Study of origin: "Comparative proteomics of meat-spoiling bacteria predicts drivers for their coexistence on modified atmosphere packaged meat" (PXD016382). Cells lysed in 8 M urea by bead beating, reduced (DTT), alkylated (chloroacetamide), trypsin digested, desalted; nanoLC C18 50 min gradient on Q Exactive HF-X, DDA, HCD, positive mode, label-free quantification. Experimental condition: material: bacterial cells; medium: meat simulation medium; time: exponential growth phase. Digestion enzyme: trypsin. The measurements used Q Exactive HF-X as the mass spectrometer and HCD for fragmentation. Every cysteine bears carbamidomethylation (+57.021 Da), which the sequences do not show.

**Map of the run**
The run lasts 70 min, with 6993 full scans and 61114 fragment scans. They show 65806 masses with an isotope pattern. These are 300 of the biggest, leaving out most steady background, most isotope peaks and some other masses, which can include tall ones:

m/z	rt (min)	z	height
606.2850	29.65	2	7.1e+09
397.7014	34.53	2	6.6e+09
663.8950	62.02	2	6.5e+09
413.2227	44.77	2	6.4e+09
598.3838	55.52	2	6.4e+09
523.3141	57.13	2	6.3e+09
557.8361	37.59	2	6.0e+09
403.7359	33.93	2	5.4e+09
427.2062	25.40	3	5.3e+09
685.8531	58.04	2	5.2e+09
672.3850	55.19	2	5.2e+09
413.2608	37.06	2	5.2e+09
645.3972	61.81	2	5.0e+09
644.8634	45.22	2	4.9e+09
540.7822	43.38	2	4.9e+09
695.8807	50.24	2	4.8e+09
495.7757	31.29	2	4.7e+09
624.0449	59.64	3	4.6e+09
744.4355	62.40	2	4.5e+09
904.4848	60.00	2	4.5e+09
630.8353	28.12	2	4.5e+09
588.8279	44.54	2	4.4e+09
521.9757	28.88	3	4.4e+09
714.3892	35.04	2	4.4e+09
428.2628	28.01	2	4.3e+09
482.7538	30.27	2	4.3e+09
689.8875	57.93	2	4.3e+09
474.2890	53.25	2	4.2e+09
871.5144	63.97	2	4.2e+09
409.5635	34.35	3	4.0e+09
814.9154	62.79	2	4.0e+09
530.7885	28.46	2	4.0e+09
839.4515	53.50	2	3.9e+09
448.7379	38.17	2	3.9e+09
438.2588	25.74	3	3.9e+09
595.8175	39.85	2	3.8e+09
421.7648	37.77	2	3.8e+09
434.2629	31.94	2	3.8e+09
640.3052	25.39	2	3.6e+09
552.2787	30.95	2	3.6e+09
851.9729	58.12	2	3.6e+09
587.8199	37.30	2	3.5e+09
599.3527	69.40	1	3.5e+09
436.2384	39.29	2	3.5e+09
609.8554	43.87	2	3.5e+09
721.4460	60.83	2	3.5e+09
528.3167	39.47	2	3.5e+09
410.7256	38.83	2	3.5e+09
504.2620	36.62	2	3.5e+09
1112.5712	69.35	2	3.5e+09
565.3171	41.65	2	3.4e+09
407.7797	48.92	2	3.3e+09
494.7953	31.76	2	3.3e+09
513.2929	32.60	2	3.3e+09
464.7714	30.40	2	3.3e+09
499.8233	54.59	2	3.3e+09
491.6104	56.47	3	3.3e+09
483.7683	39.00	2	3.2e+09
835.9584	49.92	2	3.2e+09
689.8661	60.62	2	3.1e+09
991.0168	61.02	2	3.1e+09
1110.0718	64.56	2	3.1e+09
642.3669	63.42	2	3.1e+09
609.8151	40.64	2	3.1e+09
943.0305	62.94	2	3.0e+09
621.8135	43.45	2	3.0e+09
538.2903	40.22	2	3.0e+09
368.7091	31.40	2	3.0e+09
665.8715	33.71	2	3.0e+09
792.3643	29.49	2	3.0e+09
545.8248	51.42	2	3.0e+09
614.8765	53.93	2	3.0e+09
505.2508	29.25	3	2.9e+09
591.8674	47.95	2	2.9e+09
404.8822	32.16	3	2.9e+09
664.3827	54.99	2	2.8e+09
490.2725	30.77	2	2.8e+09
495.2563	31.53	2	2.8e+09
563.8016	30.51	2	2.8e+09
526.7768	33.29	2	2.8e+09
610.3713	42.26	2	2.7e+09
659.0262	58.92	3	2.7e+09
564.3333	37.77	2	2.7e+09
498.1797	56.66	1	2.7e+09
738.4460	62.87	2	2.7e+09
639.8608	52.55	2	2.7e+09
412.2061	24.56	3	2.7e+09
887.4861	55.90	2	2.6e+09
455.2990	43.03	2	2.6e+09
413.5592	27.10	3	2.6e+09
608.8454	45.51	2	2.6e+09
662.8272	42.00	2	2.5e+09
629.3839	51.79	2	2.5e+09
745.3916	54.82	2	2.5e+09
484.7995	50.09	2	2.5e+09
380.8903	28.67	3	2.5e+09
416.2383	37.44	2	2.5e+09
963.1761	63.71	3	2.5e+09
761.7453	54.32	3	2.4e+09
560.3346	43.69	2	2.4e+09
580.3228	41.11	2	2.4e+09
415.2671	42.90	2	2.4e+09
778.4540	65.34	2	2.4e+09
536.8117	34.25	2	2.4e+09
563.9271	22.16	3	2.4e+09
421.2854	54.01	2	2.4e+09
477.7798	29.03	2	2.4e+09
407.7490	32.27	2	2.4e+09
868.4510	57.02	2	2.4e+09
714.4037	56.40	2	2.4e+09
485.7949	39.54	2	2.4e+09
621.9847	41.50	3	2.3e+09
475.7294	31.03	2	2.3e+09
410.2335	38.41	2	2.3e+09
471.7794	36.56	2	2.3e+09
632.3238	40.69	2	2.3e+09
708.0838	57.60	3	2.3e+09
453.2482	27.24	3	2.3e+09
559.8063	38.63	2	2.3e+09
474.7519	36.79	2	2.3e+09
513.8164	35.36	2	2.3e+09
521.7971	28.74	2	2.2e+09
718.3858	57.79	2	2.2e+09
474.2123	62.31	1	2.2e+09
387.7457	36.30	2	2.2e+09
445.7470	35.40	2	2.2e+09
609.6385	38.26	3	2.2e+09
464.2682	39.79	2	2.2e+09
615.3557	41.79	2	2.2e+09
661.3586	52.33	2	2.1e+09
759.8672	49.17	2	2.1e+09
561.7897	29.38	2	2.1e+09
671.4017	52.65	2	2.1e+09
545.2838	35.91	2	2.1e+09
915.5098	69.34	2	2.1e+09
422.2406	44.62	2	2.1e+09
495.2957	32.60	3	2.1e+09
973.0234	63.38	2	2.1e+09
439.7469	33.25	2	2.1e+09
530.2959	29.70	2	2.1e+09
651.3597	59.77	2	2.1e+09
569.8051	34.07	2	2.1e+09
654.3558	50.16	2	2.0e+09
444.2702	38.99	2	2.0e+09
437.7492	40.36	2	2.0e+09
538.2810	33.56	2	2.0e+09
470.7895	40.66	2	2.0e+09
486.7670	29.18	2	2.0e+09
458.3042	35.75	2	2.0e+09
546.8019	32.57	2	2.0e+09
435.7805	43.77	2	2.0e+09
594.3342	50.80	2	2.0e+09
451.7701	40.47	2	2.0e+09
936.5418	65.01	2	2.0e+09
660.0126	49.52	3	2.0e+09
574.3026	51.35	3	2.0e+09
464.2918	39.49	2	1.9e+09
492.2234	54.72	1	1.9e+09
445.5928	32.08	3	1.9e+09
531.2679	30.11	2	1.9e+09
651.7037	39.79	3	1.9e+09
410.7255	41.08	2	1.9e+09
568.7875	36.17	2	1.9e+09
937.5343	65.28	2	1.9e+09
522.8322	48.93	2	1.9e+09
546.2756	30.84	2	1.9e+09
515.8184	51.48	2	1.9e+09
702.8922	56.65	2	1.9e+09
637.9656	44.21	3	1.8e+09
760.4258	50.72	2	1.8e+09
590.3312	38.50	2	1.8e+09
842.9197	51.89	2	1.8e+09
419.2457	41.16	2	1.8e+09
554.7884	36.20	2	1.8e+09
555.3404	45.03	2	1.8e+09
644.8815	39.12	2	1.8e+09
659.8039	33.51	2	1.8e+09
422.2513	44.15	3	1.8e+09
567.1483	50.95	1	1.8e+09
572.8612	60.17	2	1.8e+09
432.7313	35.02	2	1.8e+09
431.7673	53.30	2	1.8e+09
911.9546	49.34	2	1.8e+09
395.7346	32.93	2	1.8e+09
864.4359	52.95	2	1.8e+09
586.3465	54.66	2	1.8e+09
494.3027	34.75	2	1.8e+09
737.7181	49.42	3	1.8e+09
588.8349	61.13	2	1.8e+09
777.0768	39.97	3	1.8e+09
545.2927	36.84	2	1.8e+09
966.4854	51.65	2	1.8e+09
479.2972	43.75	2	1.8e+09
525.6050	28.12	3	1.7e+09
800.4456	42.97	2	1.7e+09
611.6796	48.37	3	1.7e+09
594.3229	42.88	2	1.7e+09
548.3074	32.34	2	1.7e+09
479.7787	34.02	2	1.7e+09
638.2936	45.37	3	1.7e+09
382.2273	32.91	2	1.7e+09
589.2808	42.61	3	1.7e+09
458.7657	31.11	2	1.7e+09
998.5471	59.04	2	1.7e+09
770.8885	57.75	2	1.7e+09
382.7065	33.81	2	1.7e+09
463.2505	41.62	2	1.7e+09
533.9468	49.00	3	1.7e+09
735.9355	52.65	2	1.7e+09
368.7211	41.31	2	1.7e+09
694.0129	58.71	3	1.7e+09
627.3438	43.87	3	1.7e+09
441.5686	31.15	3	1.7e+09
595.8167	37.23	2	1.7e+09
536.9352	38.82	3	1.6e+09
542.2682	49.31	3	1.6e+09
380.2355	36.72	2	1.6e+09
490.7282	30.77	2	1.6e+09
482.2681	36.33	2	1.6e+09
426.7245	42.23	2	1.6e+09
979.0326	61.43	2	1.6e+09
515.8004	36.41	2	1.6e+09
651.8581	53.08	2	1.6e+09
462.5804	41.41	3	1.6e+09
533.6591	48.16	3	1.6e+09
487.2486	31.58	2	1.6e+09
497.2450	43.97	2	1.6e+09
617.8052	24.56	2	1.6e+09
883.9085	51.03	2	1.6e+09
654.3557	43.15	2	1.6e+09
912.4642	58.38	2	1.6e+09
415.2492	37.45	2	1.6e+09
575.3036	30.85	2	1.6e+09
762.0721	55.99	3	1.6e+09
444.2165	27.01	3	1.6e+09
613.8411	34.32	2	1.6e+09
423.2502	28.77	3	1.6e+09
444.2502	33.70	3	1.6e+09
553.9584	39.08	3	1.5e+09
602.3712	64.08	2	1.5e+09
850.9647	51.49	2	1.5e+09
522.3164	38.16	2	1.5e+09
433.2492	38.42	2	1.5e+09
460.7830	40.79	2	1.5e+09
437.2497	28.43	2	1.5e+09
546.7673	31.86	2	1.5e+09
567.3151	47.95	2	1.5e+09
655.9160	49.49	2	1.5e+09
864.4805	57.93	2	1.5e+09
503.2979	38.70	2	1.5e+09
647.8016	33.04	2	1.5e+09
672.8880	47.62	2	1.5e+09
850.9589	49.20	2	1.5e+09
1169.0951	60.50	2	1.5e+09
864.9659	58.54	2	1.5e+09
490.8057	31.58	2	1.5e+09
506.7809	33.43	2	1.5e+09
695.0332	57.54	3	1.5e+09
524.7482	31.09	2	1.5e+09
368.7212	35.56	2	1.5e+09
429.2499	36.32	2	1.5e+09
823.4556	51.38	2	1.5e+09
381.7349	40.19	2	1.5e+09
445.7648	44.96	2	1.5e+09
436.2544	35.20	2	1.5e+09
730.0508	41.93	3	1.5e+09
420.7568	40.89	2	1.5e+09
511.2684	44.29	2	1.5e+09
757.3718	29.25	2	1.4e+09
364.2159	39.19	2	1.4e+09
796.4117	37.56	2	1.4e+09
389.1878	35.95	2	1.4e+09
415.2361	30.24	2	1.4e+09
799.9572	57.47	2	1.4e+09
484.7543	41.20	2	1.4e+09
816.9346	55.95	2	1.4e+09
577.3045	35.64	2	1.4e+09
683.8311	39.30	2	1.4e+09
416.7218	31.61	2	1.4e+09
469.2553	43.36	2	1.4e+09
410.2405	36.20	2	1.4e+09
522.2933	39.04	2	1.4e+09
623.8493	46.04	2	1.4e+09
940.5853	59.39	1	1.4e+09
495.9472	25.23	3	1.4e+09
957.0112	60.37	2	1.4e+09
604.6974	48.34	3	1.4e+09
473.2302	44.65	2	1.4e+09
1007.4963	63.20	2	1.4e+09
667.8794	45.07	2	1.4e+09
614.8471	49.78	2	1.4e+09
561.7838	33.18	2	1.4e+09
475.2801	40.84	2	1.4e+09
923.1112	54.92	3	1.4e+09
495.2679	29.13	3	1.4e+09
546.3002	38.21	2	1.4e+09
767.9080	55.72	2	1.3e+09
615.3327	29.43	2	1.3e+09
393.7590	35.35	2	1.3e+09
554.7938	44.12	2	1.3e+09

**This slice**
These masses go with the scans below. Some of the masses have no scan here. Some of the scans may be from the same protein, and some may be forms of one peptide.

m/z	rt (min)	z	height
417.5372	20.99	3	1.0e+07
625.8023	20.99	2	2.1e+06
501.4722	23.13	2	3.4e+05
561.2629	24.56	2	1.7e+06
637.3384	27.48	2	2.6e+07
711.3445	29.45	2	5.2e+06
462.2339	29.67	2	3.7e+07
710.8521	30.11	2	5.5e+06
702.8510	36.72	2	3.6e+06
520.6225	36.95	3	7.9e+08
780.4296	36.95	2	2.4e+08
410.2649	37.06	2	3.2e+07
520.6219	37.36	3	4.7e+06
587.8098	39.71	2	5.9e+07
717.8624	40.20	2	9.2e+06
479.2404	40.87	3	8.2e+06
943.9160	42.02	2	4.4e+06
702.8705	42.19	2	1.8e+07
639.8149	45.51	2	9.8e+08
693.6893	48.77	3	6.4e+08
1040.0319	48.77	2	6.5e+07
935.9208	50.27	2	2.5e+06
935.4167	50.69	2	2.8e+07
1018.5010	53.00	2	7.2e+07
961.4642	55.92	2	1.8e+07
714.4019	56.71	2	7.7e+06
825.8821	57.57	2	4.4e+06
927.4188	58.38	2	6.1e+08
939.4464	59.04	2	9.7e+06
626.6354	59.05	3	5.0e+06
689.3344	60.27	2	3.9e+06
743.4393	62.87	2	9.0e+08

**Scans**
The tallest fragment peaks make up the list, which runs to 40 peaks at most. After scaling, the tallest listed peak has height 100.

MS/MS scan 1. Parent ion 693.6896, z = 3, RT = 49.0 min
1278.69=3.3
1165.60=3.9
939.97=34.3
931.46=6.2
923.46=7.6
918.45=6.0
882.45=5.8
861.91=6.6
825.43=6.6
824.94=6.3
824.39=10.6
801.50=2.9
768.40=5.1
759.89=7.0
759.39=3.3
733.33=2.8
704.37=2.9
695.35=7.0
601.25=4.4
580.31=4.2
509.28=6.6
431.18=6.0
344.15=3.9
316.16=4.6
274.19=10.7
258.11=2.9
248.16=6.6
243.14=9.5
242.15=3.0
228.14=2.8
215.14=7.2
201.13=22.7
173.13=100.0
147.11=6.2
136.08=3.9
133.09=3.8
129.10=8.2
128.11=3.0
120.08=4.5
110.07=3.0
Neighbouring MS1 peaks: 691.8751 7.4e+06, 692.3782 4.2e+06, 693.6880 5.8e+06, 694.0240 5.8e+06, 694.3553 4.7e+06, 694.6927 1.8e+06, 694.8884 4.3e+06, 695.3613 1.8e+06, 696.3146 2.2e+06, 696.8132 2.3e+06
Explained peaks:
ion	m/z
a2+	173.13
y16++	939.97
b2+	201.13
y7+	824.39
internal EL	243.14
y1-H2O+	129.10
y8+	923.46
internal EL-CO	215.14
y6+	695.35
y13-NH3++	759.89
y2+	248.16
y4+	509.28
y14++	824.94
y1+	147.11
y16-NH3++	931.46
b4+	431.18
y15++	882.45
y13++	768.40
b3+	316.16
immonium F	120.08
y10+	1165.60
internal IDD	344.15
y13-H2O++	759.39
y11+	1278.69
internal IQ	242.15
y12++	704.37
internal QE	258.11
internal LN	228.14
Interpretation: SIDDIQELNKVEADNFTK
Assignment confidence: secure, 99%

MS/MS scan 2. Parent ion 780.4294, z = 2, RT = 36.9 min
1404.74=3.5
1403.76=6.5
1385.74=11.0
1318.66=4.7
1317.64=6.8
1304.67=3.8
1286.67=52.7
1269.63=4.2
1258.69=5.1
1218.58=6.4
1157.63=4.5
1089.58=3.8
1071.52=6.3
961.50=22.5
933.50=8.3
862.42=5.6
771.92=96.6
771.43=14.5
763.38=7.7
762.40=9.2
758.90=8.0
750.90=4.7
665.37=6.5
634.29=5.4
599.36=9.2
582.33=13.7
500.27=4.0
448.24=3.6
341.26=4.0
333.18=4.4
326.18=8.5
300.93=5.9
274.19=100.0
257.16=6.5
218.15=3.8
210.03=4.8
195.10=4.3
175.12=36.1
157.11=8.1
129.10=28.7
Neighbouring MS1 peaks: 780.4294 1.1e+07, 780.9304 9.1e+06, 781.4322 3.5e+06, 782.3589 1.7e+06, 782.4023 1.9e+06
Explained peaks:
ion	m/z
y2+	274.19
prec-NH3++	771.92
b12+	1286.67
y1+	175.12
b9+	961.50
prec-H2O++	771.43
y5-NH3+	582.33
b13+	1385.74
y5+	599.36
internal PVE	326.18
a9+	933.50
y1-H2O+	157.11
y2-NH3+	257.16
b8+	862.42
b11+	1157.63
b12-NH3+	1269.63
y12+	1304.67
Interpretation: RVGGSNYQVPVEVR
Assignment confidence: probable, 90%

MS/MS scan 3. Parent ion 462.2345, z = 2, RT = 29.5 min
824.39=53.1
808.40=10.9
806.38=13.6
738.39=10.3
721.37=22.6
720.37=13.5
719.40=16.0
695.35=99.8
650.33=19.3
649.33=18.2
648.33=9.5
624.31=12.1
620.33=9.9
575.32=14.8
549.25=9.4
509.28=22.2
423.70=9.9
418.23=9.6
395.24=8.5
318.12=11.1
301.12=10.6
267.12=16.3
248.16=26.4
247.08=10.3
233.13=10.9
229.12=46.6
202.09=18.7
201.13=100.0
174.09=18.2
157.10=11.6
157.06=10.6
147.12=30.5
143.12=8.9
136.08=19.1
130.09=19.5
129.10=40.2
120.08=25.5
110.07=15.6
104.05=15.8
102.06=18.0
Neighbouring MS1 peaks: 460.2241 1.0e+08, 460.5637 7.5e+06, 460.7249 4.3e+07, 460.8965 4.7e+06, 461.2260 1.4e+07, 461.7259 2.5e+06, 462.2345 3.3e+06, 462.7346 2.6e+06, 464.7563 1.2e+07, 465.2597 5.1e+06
Relative to scan 1, the neutral mass is about 1155.59 Da lighter. Recurring here: that scan's y1+, y2+, y4+, y6+ and y7+.
Explained peaks:
ion	m/z
a2+	201.13
y6+	695.35
y7+	824.39
b2+	229.12
y1-H2O+	129.10
y1+	147.12
y2+	248.16
immonium F	120.08
y4+	509.28
y1-NH3+	130.09
immonium E	102.06
y7-H2O+	806.38
y5+	624.31
internal ADN	301.12
y3+	395.24
Interpretation: VEADNFTK
Assignment confidence: secure, 99%

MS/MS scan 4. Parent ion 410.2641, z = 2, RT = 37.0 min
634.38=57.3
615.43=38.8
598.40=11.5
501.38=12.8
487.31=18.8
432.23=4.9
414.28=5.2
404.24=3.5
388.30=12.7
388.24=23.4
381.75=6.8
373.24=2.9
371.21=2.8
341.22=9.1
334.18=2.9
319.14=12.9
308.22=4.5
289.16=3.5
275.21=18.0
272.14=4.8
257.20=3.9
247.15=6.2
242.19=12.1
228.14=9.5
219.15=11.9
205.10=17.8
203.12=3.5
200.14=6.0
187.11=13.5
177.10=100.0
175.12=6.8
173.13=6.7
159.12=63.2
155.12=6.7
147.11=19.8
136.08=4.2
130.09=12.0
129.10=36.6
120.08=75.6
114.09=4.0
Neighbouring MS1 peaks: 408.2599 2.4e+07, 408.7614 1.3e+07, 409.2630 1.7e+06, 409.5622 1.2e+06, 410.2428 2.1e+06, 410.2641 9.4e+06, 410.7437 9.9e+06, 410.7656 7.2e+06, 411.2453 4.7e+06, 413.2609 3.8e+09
Explained peaks:
ion	m/z
a2+	177.10
immonium F	120.08
y5+	615.43
y1-H2O+	129.10
y1+	147.11
y2+	275.21
b2+	205.10
b3+	319.14
y4+	501.38
y3+	388.30
internal LK	242.19
y1-NH3+	130.09
y5-NH3+	598.40
internal NL	228.14
internal NLL	341.22
y6++	381.75
internal NL-CO	200.14
b4+	432.23
y5++	308.22
y2-H2O+	257.20
a4+	404.24
y6-NH3++	373.24
Interpretation: GFNLLKK
Assignment confidence: secure, 99%

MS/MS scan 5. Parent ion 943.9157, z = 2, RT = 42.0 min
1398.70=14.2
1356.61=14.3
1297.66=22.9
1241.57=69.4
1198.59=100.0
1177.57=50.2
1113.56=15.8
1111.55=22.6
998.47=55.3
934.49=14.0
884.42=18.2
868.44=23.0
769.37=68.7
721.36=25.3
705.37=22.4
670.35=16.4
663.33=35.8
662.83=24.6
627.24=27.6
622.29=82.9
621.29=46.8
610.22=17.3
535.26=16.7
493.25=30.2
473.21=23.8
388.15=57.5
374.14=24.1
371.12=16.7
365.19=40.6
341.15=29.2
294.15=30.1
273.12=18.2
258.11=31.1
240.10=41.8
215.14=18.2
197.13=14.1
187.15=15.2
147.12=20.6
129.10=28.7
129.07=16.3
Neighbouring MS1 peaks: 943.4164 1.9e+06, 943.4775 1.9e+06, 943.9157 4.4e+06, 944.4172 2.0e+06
Explained peaks:
ion	m/z
y5+	622.29
y10+	1241.57
y6+	769.37
internal TGND	388.15
y10-CH4SO+	1177.57
y10++	621.29
y3+	365.19
y4+	493.25
y2+	294.15
y1-H2O+	129.10
internal PM[+15.9949]E	374.14
internal PM[+15.9949]EV	473.21
y7+	868.44
y6-CH4SO+	705.37
y1+	147.12
internal TGN	273.12
y11+	1356.61
Interpretation: EETGNDPM[+15.9949]EVFEQAM[+15.9949]K
Assignment confidence: probable, 90%
Probably co-isolated: ITEGSTVSINYVSGSSER, 2+, precursor 943.47. Ions: b2+ 215.14, y5+ 535.26, y7+ 721.36, y8+ 884.42, y9+ 998.47, y10+ 1111.55, y11+ 1198.59, y12+ 1297.66, y13+ 1398.70

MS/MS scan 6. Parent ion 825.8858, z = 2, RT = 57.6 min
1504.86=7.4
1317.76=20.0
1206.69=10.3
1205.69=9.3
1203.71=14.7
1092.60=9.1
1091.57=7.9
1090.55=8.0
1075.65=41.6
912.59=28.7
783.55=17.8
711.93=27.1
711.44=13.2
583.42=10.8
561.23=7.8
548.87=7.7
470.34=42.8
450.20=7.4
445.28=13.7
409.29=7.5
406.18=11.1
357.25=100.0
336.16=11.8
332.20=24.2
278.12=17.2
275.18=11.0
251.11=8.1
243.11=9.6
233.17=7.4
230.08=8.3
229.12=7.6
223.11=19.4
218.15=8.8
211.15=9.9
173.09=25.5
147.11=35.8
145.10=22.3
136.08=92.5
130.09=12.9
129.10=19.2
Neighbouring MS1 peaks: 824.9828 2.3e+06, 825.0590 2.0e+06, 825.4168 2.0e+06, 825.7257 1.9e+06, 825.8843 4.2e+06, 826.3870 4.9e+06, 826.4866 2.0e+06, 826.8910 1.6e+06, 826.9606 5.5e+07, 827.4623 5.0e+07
Explained peaks:
ion	m/z
immonium Y	136.08
y1+	147.11
a2+	223.11
y1-NH3+	130.09
b2+	251.11
y8+	1090.55
Interpretation: SYYM[+15.9949]LDFLYYEK
Assignment confidence: probable, 90%

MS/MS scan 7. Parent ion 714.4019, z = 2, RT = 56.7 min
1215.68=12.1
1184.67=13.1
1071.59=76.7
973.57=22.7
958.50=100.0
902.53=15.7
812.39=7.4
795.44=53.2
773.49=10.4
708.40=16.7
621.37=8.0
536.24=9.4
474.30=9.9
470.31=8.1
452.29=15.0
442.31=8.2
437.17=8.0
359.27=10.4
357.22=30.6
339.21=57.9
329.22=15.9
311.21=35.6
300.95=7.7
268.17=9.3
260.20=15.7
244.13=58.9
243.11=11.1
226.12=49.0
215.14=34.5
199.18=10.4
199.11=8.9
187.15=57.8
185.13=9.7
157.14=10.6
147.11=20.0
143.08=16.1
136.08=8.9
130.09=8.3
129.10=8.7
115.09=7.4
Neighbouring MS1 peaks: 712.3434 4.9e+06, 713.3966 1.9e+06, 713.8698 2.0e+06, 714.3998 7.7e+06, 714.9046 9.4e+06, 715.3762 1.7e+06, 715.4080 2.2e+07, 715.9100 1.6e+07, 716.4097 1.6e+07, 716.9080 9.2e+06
Explained peaks:
ion	m/z
y8+	958.50
y9+	1071.59
b3+	244.13
b4-H2O+	339.21
internal TI-CO	187.15
y7+	795.44
b3-H2O+	226.12
internal TI	215.14
b4+	357.22
y1+	147.11
y6+	708.40
b2+	143.08
a4+	329.22
y2+	260.20
b5-H2O+	452.29
y10+	1184.67
y3+	359.27
y4+	474.30
immonium Y	136.08
y1-H2O+	129.10
y1-NH3+	130.09
a5+	442.31
b5+	470.31
y5+	621.37
internal SSFD	437.17
a2+	115.09
Interpretation: AATILYSSFDVIK
Assignment confidence: secure, 99%

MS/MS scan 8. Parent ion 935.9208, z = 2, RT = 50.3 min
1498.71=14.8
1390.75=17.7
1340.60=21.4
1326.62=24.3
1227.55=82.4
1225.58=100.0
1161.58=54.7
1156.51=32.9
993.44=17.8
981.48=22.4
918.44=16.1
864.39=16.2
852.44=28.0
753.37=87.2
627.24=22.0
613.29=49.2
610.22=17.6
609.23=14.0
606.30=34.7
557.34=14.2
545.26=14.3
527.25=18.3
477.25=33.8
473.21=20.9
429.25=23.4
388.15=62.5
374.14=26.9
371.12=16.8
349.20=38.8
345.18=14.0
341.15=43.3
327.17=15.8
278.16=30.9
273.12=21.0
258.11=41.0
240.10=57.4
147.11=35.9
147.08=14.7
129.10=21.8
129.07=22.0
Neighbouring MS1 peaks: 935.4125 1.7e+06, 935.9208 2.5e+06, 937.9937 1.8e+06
Explained peaks:
ion	m/z
y10+	1225.58
y6+	753.37
internal TGND	388.15
b2-H2O+	240.10
y10-CH4SO+	1161.58
y10++	613.29
b3-H2O+	341.15
b2+	258.11
y3+	349.20
y1+	147.11
y5+	606.30
y4+	477.25
y2+	278.16
y7+	852.44
internal PM[+15.9949]E	374.14
y8+	981.48
b6-H2O+	627.24
y1-H2O+	129.10
y11+	1340.60
internal TGN	273.12
internal PM[+15.9949]EV	473.21
Interpretation: EQTGNDPM[+15.9949]EVFEQAMK at M+1
Assignment confidence: secure, 98%

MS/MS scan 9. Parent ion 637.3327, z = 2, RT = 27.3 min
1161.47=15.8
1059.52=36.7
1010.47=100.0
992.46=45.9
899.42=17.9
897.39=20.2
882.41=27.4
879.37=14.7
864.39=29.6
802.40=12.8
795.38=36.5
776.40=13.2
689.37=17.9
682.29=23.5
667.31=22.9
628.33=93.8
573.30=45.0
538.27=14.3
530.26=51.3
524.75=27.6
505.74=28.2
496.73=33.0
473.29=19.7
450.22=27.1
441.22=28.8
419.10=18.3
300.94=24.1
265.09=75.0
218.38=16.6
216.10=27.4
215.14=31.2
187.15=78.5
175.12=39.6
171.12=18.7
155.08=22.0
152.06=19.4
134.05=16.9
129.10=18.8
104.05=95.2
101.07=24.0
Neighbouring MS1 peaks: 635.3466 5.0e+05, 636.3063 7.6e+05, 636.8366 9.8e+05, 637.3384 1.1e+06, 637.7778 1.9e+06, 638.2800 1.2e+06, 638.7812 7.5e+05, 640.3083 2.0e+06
Explained peaks: nothing assigned
Interpretation: no peptide assigned

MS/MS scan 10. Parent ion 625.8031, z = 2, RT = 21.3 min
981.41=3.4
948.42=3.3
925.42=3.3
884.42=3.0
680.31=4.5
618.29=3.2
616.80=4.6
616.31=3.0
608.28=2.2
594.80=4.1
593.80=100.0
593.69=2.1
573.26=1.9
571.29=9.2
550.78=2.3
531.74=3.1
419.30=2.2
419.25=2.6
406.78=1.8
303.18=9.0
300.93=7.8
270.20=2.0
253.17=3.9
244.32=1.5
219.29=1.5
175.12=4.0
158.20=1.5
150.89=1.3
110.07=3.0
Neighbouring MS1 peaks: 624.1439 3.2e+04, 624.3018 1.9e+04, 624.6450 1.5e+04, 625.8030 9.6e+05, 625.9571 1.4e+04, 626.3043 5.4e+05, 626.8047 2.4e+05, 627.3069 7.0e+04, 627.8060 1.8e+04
Explained peaks:
ion	m/z
prec-CH4SO++	593.80
b5+	571.29
y2+	303.18
prec-H2O++	616.80
y5+	680.31
y1+	175.12
b2-NH3+	253.17
y8+	981.41
b8+	948.42
b8-CH4SO+	884.42
y5-CH4SO+	616.31
b2+	270.20
Interpretation: LRGEDTM[+15.9949]EQR
Assignment confidence: probable, 90%

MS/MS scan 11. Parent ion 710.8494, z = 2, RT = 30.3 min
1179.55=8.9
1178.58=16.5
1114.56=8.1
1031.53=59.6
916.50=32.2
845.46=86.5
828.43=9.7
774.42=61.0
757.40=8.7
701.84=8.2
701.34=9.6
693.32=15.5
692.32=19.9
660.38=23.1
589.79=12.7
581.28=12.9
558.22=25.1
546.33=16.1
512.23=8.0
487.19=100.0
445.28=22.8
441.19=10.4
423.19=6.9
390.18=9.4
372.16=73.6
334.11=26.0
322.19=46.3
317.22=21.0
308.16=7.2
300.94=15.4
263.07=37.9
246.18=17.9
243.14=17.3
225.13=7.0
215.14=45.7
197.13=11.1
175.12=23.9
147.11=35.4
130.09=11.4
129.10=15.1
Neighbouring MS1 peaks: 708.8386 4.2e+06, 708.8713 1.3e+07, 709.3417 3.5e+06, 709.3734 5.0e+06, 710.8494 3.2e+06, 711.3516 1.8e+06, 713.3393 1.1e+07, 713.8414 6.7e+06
Explained peaks:
ion	m/z
b4-H2O+	487.19
y9+	845.46
b3-H2O+	372.16
y8+	774.42
y11+	1031.53
a2+	215.14
internal M[+15.9949]D	263.07
y1+	147.11
y10+	916.50
internal M[+15.9949]DA	334.11
b5-H2O+	558.22
y7+	660.38
y5+	445.28
y3+	317.22
y2+	246.18
b2+	243.14
y12+	1178.58
y6+	546.33
y1-H2O+	129.10
y12-NH3++	581.28
y12++	589.79
y1-NH3+	130.09
y9-NH3+	828.43
b3+	390.18
y8-NH3+	757.40
b2-H2O+	225.13
Interpretation: EIM[+15.9949]DAANNTGAAVK
Assignment confidence: secure, 99%

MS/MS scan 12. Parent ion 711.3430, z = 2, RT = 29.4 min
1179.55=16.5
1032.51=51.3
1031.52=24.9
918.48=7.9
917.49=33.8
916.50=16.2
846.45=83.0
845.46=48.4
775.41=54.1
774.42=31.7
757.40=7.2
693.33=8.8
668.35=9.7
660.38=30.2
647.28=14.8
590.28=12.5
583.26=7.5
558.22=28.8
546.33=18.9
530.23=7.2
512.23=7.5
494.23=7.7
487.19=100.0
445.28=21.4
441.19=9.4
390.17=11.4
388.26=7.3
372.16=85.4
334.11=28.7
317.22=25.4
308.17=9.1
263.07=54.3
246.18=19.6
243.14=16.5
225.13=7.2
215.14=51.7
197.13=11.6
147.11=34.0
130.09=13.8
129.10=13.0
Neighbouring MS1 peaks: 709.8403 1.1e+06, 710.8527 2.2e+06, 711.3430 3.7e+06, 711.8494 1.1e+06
Against scan 11, the neutral mass is about 0.99 Da heavier. Shared peaks include that scan's b2+, b3+, y1+, y2+, y3+, y5+, y6+ and y7+. Shifted by that mass: that scan's y8+ to 775.41, y9+ to 846.45, y10+ to 917.49, y11+ to 1032.51, y12+ to 1179.55.
Explained peaks:
ion	m/z
b4-H2O+	487.19
b3-H2O+	372.16
y9+	846.45
internal M[+15.9949]D	263.07
y8+	775.41
a2+	215.14
y11+	1032.51
y1+	147.11
y10+	917.49
y7+	660.38
b5-H2O+	558.22
internal M[+15.9949]DA	334.11
y3+	317.22
y5+	445.28
y2+	246.18
y6+	546.33
b2+	243.14
y12+	1179.55
b6+	647.28
y1-NH3+	130.09
y1-H2O+	129.10
y12++	590.28
b3+	390.17
y4+	388.26
b2-H2O+	225.13
y8-H2O+	757.40
Interpretation: EIM[+15.9949]DAAN[+0.9840]NTGAAVK
Assignment confidence: probable, 95%

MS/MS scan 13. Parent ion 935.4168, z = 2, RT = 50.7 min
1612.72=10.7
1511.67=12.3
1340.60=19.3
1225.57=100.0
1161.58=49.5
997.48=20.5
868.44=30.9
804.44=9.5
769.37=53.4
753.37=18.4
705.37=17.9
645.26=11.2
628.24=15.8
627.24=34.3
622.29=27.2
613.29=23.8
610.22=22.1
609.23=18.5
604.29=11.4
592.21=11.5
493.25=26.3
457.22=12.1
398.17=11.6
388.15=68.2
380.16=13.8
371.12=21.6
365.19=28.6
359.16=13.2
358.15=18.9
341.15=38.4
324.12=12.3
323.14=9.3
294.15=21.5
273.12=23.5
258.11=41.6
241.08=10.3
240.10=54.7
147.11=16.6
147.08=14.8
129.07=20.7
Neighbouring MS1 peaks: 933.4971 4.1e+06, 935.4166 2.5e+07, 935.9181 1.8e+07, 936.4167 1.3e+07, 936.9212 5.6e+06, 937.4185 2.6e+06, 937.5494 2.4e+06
Explained peaks:
ion	m/z
y10+	1225.57
internal TGND	388.15
b2-H2O+	240.10
y6+	769.37
y10-CH4SO+	1161.58
b2+	258.11
b3-H2O+	341.15
b6-H2O+	627.24
y7+	868.44
y3+	365.19
y5+	622.29
y4+	493.25
y10++	613.29
internal TGN	273.12
y2+	294.15
y8+	997.48
y11+	1340.60
internal PME	358.15
y6-CH4SO+	705.37
y1+	147.11
b3+	359.16
y13+	1511.67
internal PMEV	457.22
b4-H2O+	398.17
y5-H2O+	604.29
b6+	645.26
y14+	1612.72
b2-NH3+	241.08
y7-CH4SO+	804.44
Interpretation: EQTGNDPMEVFEQAM[+15.9949]K
Assignment confidence: secure, 99%

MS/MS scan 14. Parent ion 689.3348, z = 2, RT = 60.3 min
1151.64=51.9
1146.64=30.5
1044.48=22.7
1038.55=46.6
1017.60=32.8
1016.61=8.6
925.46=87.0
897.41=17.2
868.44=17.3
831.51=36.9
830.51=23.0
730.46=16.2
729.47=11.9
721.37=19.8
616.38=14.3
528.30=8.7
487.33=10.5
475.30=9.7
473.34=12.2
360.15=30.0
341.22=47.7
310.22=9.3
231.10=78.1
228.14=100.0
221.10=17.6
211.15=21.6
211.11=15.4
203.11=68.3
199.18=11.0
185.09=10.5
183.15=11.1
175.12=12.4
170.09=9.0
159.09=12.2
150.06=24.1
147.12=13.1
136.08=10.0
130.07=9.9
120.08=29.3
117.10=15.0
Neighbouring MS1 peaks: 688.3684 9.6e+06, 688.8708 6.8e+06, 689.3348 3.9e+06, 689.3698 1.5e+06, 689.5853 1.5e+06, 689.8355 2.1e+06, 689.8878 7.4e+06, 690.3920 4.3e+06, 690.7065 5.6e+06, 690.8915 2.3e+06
Explained peaks:
ion	m/z
immonium F	120.08
y1+	150.06
b8+	1044.48
y2+	221.10
b7+	897.41
immonium Y	136.08
Interpretation: KEAEEFYFLAM
Assignment confidence: uncertain, 60%
Alternatives: none of these [uncertain, 40%]

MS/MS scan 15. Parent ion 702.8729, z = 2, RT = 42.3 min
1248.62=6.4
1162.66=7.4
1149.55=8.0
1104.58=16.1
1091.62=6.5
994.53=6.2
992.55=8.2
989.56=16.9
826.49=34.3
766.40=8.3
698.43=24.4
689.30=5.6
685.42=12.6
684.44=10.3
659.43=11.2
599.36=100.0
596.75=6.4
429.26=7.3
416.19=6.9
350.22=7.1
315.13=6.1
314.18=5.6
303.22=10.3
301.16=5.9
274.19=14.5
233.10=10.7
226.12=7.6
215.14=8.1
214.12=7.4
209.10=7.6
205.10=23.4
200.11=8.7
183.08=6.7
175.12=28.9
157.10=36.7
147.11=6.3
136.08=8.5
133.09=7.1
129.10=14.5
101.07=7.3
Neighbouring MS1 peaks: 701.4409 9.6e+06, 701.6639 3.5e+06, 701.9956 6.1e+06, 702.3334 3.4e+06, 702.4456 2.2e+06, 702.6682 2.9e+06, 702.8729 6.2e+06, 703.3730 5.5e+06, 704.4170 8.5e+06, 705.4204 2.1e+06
Compared with scan 2, this peptide measures about 155.11 Da lighter. Shared peaks include scan 2's y1+, y2+ and y5+.
Explained peaks:
ion	m/z
y5+	599.36
b2+	157.10
y7+	826.49
y1+	175.12
y6+	698.43
y8+	989.56
y9+	1104.58
y2+	274.19
a2+	129.10
immonium Y	136.08
b3+	214.12
immonium Q	101.07
b5+	416.19
b4+	301.16
b7-H2O+	689.30
Interpretation: VGGSN[+0.9840]YQVPVEVR
Assignment confidence: secure, 99%

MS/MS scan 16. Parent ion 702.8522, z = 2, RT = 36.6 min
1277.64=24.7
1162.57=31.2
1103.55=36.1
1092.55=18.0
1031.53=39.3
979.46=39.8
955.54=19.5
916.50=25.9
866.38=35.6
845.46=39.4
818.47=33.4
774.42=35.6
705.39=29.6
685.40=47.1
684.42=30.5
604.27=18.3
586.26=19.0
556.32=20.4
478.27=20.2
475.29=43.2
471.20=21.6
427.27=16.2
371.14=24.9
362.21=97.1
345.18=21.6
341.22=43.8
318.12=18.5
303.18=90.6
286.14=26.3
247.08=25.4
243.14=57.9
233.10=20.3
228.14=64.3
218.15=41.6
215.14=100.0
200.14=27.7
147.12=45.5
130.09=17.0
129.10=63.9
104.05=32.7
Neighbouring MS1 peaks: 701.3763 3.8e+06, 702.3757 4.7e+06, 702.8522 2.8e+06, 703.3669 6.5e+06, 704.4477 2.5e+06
Compared with scan 11, this peptide measures about 15.99 Da lighter. Recurring here: scan 11's b2+, y1+, y8+, y9+, y10+ and y11+. Shifted by that mass: scan 11's y12+ to 1162.57.
Explained peaks:
ion	m/z
a2+	215.14
y1-H2O+	129.10
b2+	243.14
y1+	147.12
y9+	845.46
y11+	1031.53
y8+	774.42
immonium M	104.05
y12+	1162.57
y10+	916.50
b4-H2O+	471.20
internal MDA	318.12
y1-NH3+	130.09
Interpretation: EIMDAANNTGAAVK
Assignment confidence: probable, 90%
Probably co-isolated: KGQILFDEGDQR, 2+, precursor 703.37. Ions: y2+ 303.18, b4+ 427.27, y7+ 866.38, y8+ 979.46, y9+ 1092.55, b10+ 1103.55, y11+ 1277.64

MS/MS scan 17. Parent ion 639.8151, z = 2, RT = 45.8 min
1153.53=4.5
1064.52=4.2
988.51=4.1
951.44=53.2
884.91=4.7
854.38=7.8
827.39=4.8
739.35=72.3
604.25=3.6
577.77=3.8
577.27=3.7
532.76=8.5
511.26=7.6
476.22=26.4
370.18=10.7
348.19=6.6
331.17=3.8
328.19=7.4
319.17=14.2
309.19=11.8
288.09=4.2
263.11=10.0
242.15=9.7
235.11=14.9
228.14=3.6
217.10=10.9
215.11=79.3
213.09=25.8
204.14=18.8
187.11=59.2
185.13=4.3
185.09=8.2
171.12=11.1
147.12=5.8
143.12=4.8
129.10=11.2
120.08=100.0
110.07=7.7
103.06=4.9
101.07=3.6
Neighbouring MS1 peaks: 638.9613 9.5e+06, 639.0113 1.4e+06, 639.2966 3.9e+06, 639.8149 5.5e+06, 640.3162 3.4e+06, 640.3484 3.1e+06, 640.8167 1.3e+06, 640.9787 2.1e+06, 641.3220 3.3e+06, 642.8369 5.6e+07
Explained peaks:
ion	m/z
b2+	215.11
y6+	739.35
a2+	187.11
y8+	951.44
y8++	476.22
internal PD	213.09
y1-H2O+	129.10
y6++	370.18
y9++	532.76
internal PD-CO	185.09
y7+	854.38
y4+	511.26
b3+	328.19
y3+	348.19
y1+	147.12
y9+	1064.52
y3-NH3+	331.17
internal PDPMY	604.25
Interpretation: DVLPDPMYNSK
Assignment confidence: secure, 99%

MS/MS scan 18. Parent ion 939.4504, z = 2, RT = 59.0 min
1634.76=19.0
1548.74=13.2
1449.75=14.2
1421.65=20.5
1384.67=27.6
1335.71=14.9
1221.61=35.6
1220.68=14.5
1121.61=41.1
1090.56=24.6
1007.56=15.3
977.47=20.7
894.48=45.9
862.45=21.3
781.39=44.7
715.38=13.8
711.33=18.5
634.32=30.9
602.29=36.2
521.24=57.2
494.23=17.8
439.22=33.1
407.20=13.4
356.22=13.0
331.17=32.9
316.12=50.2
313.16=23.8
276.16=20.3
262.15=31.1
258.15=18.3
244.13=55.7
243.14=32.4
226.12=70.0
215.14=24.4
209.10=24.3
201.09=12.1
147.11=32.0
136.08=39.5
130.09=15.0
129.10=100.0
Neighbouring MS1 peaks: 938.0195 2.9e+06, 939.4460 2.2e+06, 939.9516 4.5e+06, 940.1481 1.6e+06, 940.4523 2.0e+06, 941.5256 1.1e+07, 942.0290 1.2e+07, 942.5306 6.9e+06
Explained peaks:
ion	m/z
y1-H2O+	129.10
b2-H2O+	226.12
b2+	244.13
immonium Y	136.08
y4+	602.29
y9+	1221.61
b3+	331.17
y1+	147.11
y10+	1384.67
y8+	1090.56
b3-H2O+	313.16
y6+	862.45
y7+	977.47
y2+	276.16
y12+	1634.76
y2-H2O+	258.15
b4+	494.23
y1-NH3+	130.09
y5+	715.38
Interpretation: DKSYYMLDFLYYEK
Assignment confidence: secure, 99%
Probably co-isolated: AEDLNDVNILFIGSDSR, 2+, precursor 939.47. Ions: b2+ 201.09, y2+ 262.15, b3+ 316.12, y5+ 521.24, y6+ 634.32, y7+ 781.39, y8+ 894.48, y9+ 1007.56, y10+ 1121.61, y11+ 1220.68, y12+ 1335.71, y13+ 1449.75

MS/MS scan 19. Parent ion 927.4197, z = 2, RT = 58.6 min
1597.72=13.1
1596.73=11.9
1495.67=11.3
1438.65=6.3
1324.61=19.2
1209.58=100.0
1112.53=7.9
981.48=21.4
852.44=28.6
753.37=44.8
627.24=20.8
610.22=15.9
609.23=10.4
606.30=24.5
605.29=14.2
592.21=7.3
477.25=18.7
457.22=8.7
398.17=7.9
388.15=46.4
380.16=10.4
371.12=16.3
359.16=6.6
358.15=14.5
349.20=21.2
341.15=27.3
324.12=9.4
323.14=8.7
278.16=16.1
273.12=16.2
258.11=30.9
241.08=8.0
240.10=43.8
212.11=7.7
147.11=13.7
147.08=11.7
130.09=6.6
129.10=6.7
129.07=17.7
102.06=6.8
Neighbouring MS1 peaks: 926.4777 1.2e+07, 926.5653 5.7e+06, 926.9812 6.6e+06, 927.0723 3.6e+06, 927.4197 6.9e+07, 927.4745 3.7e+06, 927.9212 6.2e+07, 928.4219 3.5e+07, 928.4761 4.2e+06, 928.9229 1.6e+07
Relative to scan 13, the neutral mass is about 15.99 Da lighter. Recurring here: scan 13's b2+, b3+ and y1+. Shifted by that mass: scan 13's y2+ to 278.16, y3+ to 349.20, y4+ to 477.25, y5+ to 606.30, y6+ to 753.37.
Explained peaks:
ion	m/z
y10+	1209.58
internal TGND	388.15
y6+	753.37
b2-H2O+	240.10
b2+	258.11
y7+	852.44
b3-H2O+	341.15
y5+	606.30
y8+	981.48
y3+	349.20
b6-H2O+	627.24
y11+	1324.61
y4+	477.25
internal TGN	273.12
y2+	278.16
internal PME	358.15
y10++	605.29
y1+	147.11
y14+ isotope	1597.72
y14+	1596.73
y13+	1495.67
internal PMEV	457.22
b2-NH3+	241.08
b4-H2O+	398.17
y9+	1112.53
a1+	102.06
y1-H2O+	129.10
y1-NH3+	130.09
b3+	359.16
y12+	1438.65
Interpretation: EQTGNDPMEVFEQAMK
Assignment confidence: secure, 99%

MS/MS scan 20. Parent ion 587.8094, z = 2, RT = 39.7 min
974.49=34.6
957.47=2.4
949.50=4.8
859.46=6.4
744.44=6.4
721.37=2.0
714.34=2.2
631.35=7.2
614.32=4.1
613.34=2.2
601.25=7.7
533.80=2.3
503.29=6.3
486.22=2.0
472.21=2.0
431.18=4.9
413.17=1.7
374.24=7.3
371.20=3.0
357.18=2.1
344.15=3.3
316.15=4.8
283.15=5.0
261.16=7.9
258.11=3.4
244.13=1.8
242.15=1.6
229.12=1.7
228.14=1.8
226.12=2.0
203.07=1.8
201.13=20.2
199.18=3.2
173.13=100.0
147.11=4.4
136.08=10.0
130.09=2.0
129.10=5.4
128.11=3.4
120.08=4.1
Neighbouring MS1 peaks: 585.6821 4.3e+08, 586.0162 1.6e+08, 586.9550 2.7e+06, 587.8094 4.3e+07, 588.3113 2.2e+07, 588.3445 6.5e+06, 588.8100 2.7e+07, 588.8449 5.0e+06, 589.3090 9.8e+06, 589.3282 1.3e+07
Against scan 1, this peptide measures about 904.44 Da lighter. Recurring here: that scan's b2+, b3+, b4+ and y1+. Shifted by that mass: scan 1's y10+ to 261.16 (y2+ here), y11+ to 374.24 (y3+ here).
Explained peaks:
ion	m/z
a2+	173.13
y8+	974.49
b2+	201.13
y2+	261.16
y3+	374.24
y5+	631.35
y7+	859.46
y6+	744.44
y4+	503.29
y1-H2O+	129.10
b4+	431.18
b3+	316.15
y1+	147.11
y5-NH3+	614.32
internal QE	258.11
internal IDD	344.15
internal IQE	371.20
y8-NH3+	957.47
y5-H2O+	613.34
internal DDIQ	472.21
y1-NH3+	130.09
internal LN	228.14
y2-NH3+	244.13
internal ID	229.12
b4-H2O+	413.17
internal IQ	242.15
Interpretation: SIDDIQELNK
Assignment confidence: secure, 99%

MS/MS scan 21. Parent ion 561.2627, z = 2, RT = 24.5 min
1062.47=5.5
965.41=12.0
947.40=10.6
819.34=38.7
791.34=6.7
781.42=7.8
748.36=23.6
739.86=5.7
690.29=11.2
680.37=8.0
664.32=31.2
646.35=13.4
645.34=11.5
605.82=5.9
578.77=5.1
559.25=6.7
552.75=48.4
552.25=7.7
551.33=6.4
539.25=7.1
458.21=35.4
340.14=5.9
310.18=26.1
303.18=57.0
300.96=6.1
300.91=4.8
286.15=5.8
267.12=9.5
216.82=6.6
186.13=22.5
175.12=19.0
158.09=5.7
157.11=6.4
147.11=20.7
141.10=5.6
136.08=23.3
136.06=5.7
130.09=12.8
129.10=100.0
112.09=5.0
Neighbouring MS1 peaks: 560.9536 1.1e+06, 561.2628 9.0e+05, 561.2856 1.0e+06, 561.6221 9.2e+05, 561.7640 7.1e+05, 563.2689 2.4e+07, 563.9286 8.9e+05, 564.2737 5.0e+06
Relative to scan 10, the neutral mass is about 129.08 Da lighter. The peaks in common include scan 10's y1+ and y2+. Shifted by that mass: scan 10's b8+ to 819.34 (b7+ here).
Explained peaks:
ion	m/z
y2+	303.18
prec-NH3++	552.75
b7+	819.34
b4+	458.21
y5+	664.32
y1+	175.12
y8+	965.41
b6+	690.29
b8+	947.40
prec-H2O++	552.25
b5+	559.25
a7+	791.34
y1-H2O+	157.11
y2-NH3+	286.15
y1-NH3+	158.09
immonium R-NH3	112.09
Interpretation: RGEDTMEQR
Assignment confidence: secure, 99%

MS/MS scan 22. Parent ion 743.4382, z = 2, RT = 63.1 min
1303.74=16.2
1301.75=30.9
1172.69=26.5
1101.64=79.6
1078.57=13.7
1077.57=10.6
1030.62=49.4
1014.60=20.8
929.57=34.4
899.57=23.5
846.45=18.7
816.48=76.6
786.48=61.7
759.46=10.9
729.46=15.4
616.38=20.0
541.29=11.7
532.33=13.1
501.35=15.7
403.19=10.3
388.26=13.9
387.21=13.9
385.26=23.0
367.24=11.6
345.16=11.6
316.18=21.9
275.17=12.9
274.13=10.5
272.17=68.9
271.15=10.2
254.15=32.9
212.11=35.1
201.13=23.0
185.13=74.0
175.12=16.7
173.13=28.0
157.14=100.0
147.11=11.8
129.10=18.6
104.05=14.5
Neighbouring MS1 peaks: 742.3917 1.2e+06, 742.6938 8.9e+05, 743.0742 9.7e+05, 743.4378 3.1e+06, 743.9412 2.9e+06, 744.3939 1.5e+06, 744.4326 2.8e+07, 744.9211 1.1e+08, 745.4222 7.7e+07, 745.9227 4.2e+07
Explained peaks:
ion	m/z
a2+	157.14
y10+	1101.64
b2+	185.13
y7+	786.48
b3-H2O+	254.15
y12+	1301.75
y8+	899.57
y9+	1014.60
y5+	616.38
y1-H2O+	129.10
y4+	501.35
y6+	729.46
y3+	388.26
y2+	275.17
y1+	147.11
b4-H2O+	367.24
internal SLSD	403.19
Interpretation: AISLSDIGIDLLQK
Assignment confidence: secure, 99%
Probably co-isolated: AIMAATLGNLFIPR, 2+, precursor 744.43. Ions: y1+ 175.12, y2+ 272.17, b3+ 316.18, y3+ 385.26, b4+ 387.21, y4+ 532.33, y6+ 759.46, y7+ 816.48, y8+ 929.57, y9+ 1030.62, y11+ 1172.69, y12+ 1303.74

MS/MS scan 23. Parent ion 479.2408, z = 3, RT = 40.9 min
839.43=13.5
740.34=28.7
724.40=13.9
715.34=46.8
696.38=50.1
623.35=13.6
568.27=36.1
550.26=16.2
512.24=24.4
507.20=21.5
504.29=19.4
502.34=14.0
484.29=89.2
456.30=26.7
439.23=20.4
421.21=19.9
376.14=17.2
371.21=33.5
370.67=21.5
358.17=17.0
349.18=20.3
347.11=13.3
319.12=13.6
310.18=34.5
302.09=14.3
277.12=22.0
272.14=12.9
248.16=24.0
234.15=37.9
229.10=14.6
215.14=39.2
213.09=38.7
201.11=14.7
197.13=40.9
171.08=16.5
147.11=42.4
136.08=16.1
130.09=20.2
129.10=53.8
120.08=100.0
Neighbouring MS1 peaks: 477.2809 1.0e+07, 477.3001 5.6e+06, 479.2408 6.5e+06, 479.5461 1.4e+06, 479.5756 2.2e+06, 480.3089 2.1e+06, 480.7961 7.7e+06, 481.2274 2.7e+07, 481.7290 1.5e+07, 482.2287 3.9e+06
Explained peaks:
ion	m/z
b4+	484.29
y1-H2O+	129.10
b6+	696.38
y1+	147.11
y2+	234.15
b3+	371.21
y6+	740.34
a4+	456.30
y4+	512.24
y6++	370.67
internal DPMY	507.20
y3+	349.18
y1-NH3+	130.09
immonium Y	136.08
b2+	272.14
Interpretation: RDVLPDPMYN[+0.9840]SK
Assignment confidence: secure, 99%

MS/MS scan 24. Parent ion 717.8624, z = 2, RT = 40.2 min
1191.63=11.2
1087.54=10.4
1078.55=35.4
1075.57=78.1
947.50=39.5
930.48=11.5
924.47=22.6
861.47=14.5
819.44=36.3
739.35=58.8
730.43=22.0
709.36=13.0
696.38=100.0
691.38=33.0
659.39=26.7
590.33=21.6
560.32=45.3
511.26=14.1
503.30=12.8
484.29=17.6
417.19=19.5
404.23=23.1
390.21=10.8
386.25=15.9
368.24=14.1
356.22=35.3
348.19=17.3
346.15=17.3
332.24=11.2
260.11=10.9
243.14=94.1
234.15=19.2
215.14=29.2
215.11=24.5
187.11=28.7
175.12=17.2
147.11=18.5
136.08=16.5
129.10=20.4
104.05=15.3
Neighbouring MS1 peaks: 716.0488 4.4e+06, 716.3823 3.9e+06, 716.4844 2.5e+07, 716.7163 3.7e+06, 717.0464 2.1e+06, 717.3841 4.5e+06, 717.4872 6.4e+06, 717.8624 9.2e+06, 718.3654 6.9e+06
Against scan 23, the neutral mass is about 0.99 Da lighter. The peaks in common include that scan's b4+, b6+, y1+ and y2+. Shifted by that mass: scan 23's y3+ to 348.19, y4+ to 511.26, y6+ to 739.35.
Explained peaks:
ion	m/z
b6+	696.38
y6+	739.35
b8+	924.47
y1-H2O+	129.10
y2+	234.15
y1+	147.11
b4+	484.29
y3+	348.19
immonium Y	136.08
immonium M	104.05
y4+	511.26
prec-NH3++	709.36
b9+	1087.54
Interpretation: RDVLPDPMYNSK
Assignment confidence: probable, 90%
Probably co-isolated: LEIMQQTSVTQR, 2+, precursor 717.39. Ions: y1+ 175.12, b2+ 243.14, b3+ 356.22, y3+ 404.23, y4+ 503.30, y5+ 590.33, y6+ 691.38, y7+ 819.44, y8+ 947.50, y9+ 1078.55, y10+ 1191.63

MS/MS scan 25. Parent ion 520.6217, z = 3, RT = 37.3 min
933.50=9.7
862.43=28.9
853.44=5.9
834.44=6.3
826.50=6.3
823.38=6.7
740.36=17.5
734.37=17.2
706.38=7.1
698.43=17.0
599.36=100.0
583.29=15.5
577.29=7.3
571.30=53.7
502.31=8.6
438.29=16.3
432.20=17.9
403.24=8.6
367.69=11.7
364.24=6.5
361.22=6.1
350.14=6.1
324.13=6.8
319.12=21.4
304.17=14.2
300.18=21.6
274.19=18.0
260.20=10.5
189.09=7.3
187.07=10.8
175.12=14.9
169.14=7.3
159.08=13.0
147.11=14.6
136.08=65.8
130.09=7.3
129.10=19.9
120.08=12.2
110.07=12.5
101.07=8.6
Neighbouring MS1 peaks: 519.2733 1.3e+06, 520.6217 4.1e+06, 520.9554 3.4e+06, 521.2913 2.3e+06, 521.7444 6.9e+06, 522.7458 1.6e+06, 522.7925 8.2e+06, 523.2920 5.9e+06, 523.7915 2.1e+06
The same neutral mass as scan 2, in a different charge state and at about the same time. Shared peaks include scan 2's b8+, y1+, y2+ and y5+.
Explained peaks:
ion	m/z
y5+	599.36
immonium Y	136.08
b6+	571.30
b8+	862.43
y5++	300.18
y2+	274.19
b7+	734.37
y6+	698.43
y1+	175.12
b2-NH3++	120.08
b7++	367.69
immonium Q	101.07
y3+	403.24
y4+	502.31
a7+	706.38
a8+	834.44
y7+	826.50
Interpretation: RVGGSNYQVPVEVR
Assignment confidence: secure, 99%

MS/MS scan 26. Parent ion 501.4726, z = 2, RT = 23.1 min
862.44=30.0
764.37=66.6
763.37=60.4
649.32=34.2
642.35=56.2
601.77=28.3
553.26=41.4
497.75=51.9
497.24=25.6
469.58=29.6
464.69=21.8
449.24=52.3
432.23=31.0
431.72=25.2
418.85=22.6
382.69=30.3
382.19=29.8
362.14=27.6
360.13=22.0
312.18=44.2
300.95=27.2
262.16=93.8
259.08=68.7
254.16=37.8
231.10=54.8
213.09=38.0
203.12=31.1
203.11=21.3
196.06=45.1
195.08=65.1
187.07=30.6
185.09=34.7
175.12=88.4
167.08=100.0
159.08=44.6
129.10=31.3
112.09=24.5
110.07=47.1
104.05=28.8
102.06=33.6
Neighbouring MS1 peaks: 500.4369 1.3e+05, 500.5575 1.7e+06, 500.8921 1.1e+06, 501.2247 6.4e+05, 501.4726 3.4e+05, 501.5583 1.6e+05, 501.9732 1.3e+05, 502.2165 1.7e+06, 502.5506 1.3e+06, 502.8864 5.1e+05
Explained peaks: nothing assigned
Interpretation: no confident match

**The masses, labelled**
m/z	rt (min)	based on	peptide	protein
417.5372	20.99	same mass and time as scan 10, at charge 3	LRGEDTM[+15.9949]EQR	rpsG
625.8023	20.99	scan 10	LRGEDTM[+15.9949]EQR	rpsG
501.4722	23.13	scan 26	not assigned	-
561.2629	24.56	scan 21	RGEDTMEQR	rpsG
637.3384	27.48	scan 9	not assigned	-
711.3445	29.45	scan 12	EIM[+15.9949]DAAN[+0.9840]NTGAAVK	rpsG
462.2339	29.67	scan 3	VEADNFTK	Helix-turn-helix transcriptional regulator (A0A2R8A313)
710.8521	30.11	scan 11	EIM[+15.9949]DAANNTGAAVK	rpsG
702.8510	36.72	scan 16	EIMDAANNTGAAVK	rpsG
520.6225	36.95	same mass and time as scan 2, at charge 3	RVGGSNYQVPVEVR	rpsG
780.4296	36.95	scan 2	RVGGSNYQVPVEVR	rpsG
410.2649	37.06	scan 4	GFNLLKK	Helix-turn-helix transcriptional regulator (A0A2R8A313)
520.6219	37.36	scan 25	RVGGSNYQVPVEVR	rpsG
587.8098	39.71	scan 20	SIDDIQELNK	Helix-turn-helix transcriptional regulator (A0A2R8A313)
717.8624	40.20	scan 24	RDVLPDPMYNSK	rpsG
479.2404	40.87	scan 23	RDVLPDPMYN[+0.9840]SK	rpsG
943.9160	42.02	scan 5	EETGNDPM[+15.9949]EVFEQAM[+15.9949]K	rpsG (or a close relative)
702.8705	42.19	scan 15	VGGSN[+0.9840]YQVPVEVR	rpsG
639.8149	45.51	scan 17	DVLPDPMYNSK	rpsG
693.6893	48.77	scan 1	SIDDIQELNKVEADNFTK	Helix-turn-helix transcriptional regulator (A0A2R8A313)
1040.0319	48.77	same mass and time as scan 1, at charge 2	SIDDIQELNKVEADNFTK	Helix-turn-helix transcriptional regulator (A0A2R8A313)
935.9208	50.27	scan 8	EQTGNDPM[+15.9949]EVFEQAMK at M+1	rpsG
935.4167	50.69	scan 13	EQTGNDPMEVFEQAM[+15.9949]K	rpsG
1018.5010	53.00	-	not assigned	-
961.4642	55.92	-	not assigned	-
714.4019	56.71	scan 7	AATILYSSFDVIK	rpsG
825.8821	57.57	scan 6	SYYM[+15.9949]LDFLYYEK	Helix-turn-helix transcriptional regulator (A0A2R8A313)
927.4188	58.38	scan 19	EQTGNDPMEVFEQAMK	rpsG
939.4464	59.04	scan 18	DKSYYMLDFLYYEK	Helix-turn-helix transcriptional regulator (A0A2R8A313)
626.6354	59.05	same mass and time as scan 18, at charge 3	DKSYYMLDFLYYEK	Helix-turn-helix transcriptional regulator (A0A2R8A313)
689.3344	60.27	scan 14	KEAEEFYFLAM (uncertain)	Helix-turn-helix transcriptional regulator (A0A2R8A313), if the peptide is right
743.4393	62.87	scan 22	AISLSDIGIDLLQK	Helix-turn-helix transcriptional regulator (A0A2R8A313)

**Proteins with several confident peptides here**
- Scans 1, 3, 4, 6, 18, 20 and 22: 7 peptides of Helix-turn-helix transcriptional regulator (CKN69_05805, A0A2R8A313). These scans cover residues 177-194 and 215-249 of its 292 residues. Scan 14 may belong here too.
- Scans 2, 5, 7, 8, 10, 11, 12, 13, 15, 16, 17, 19, 21, 23, 24 and 25: 10 peptides of Small ribosomal subunit protein uS7 (rpsG, A0A2R7ZTN1). These scans cover residues 10-21, 39-67, 79-92, 110-119 and 123-136 of its 156 residues. 1 of the peptides could also come from a close relative.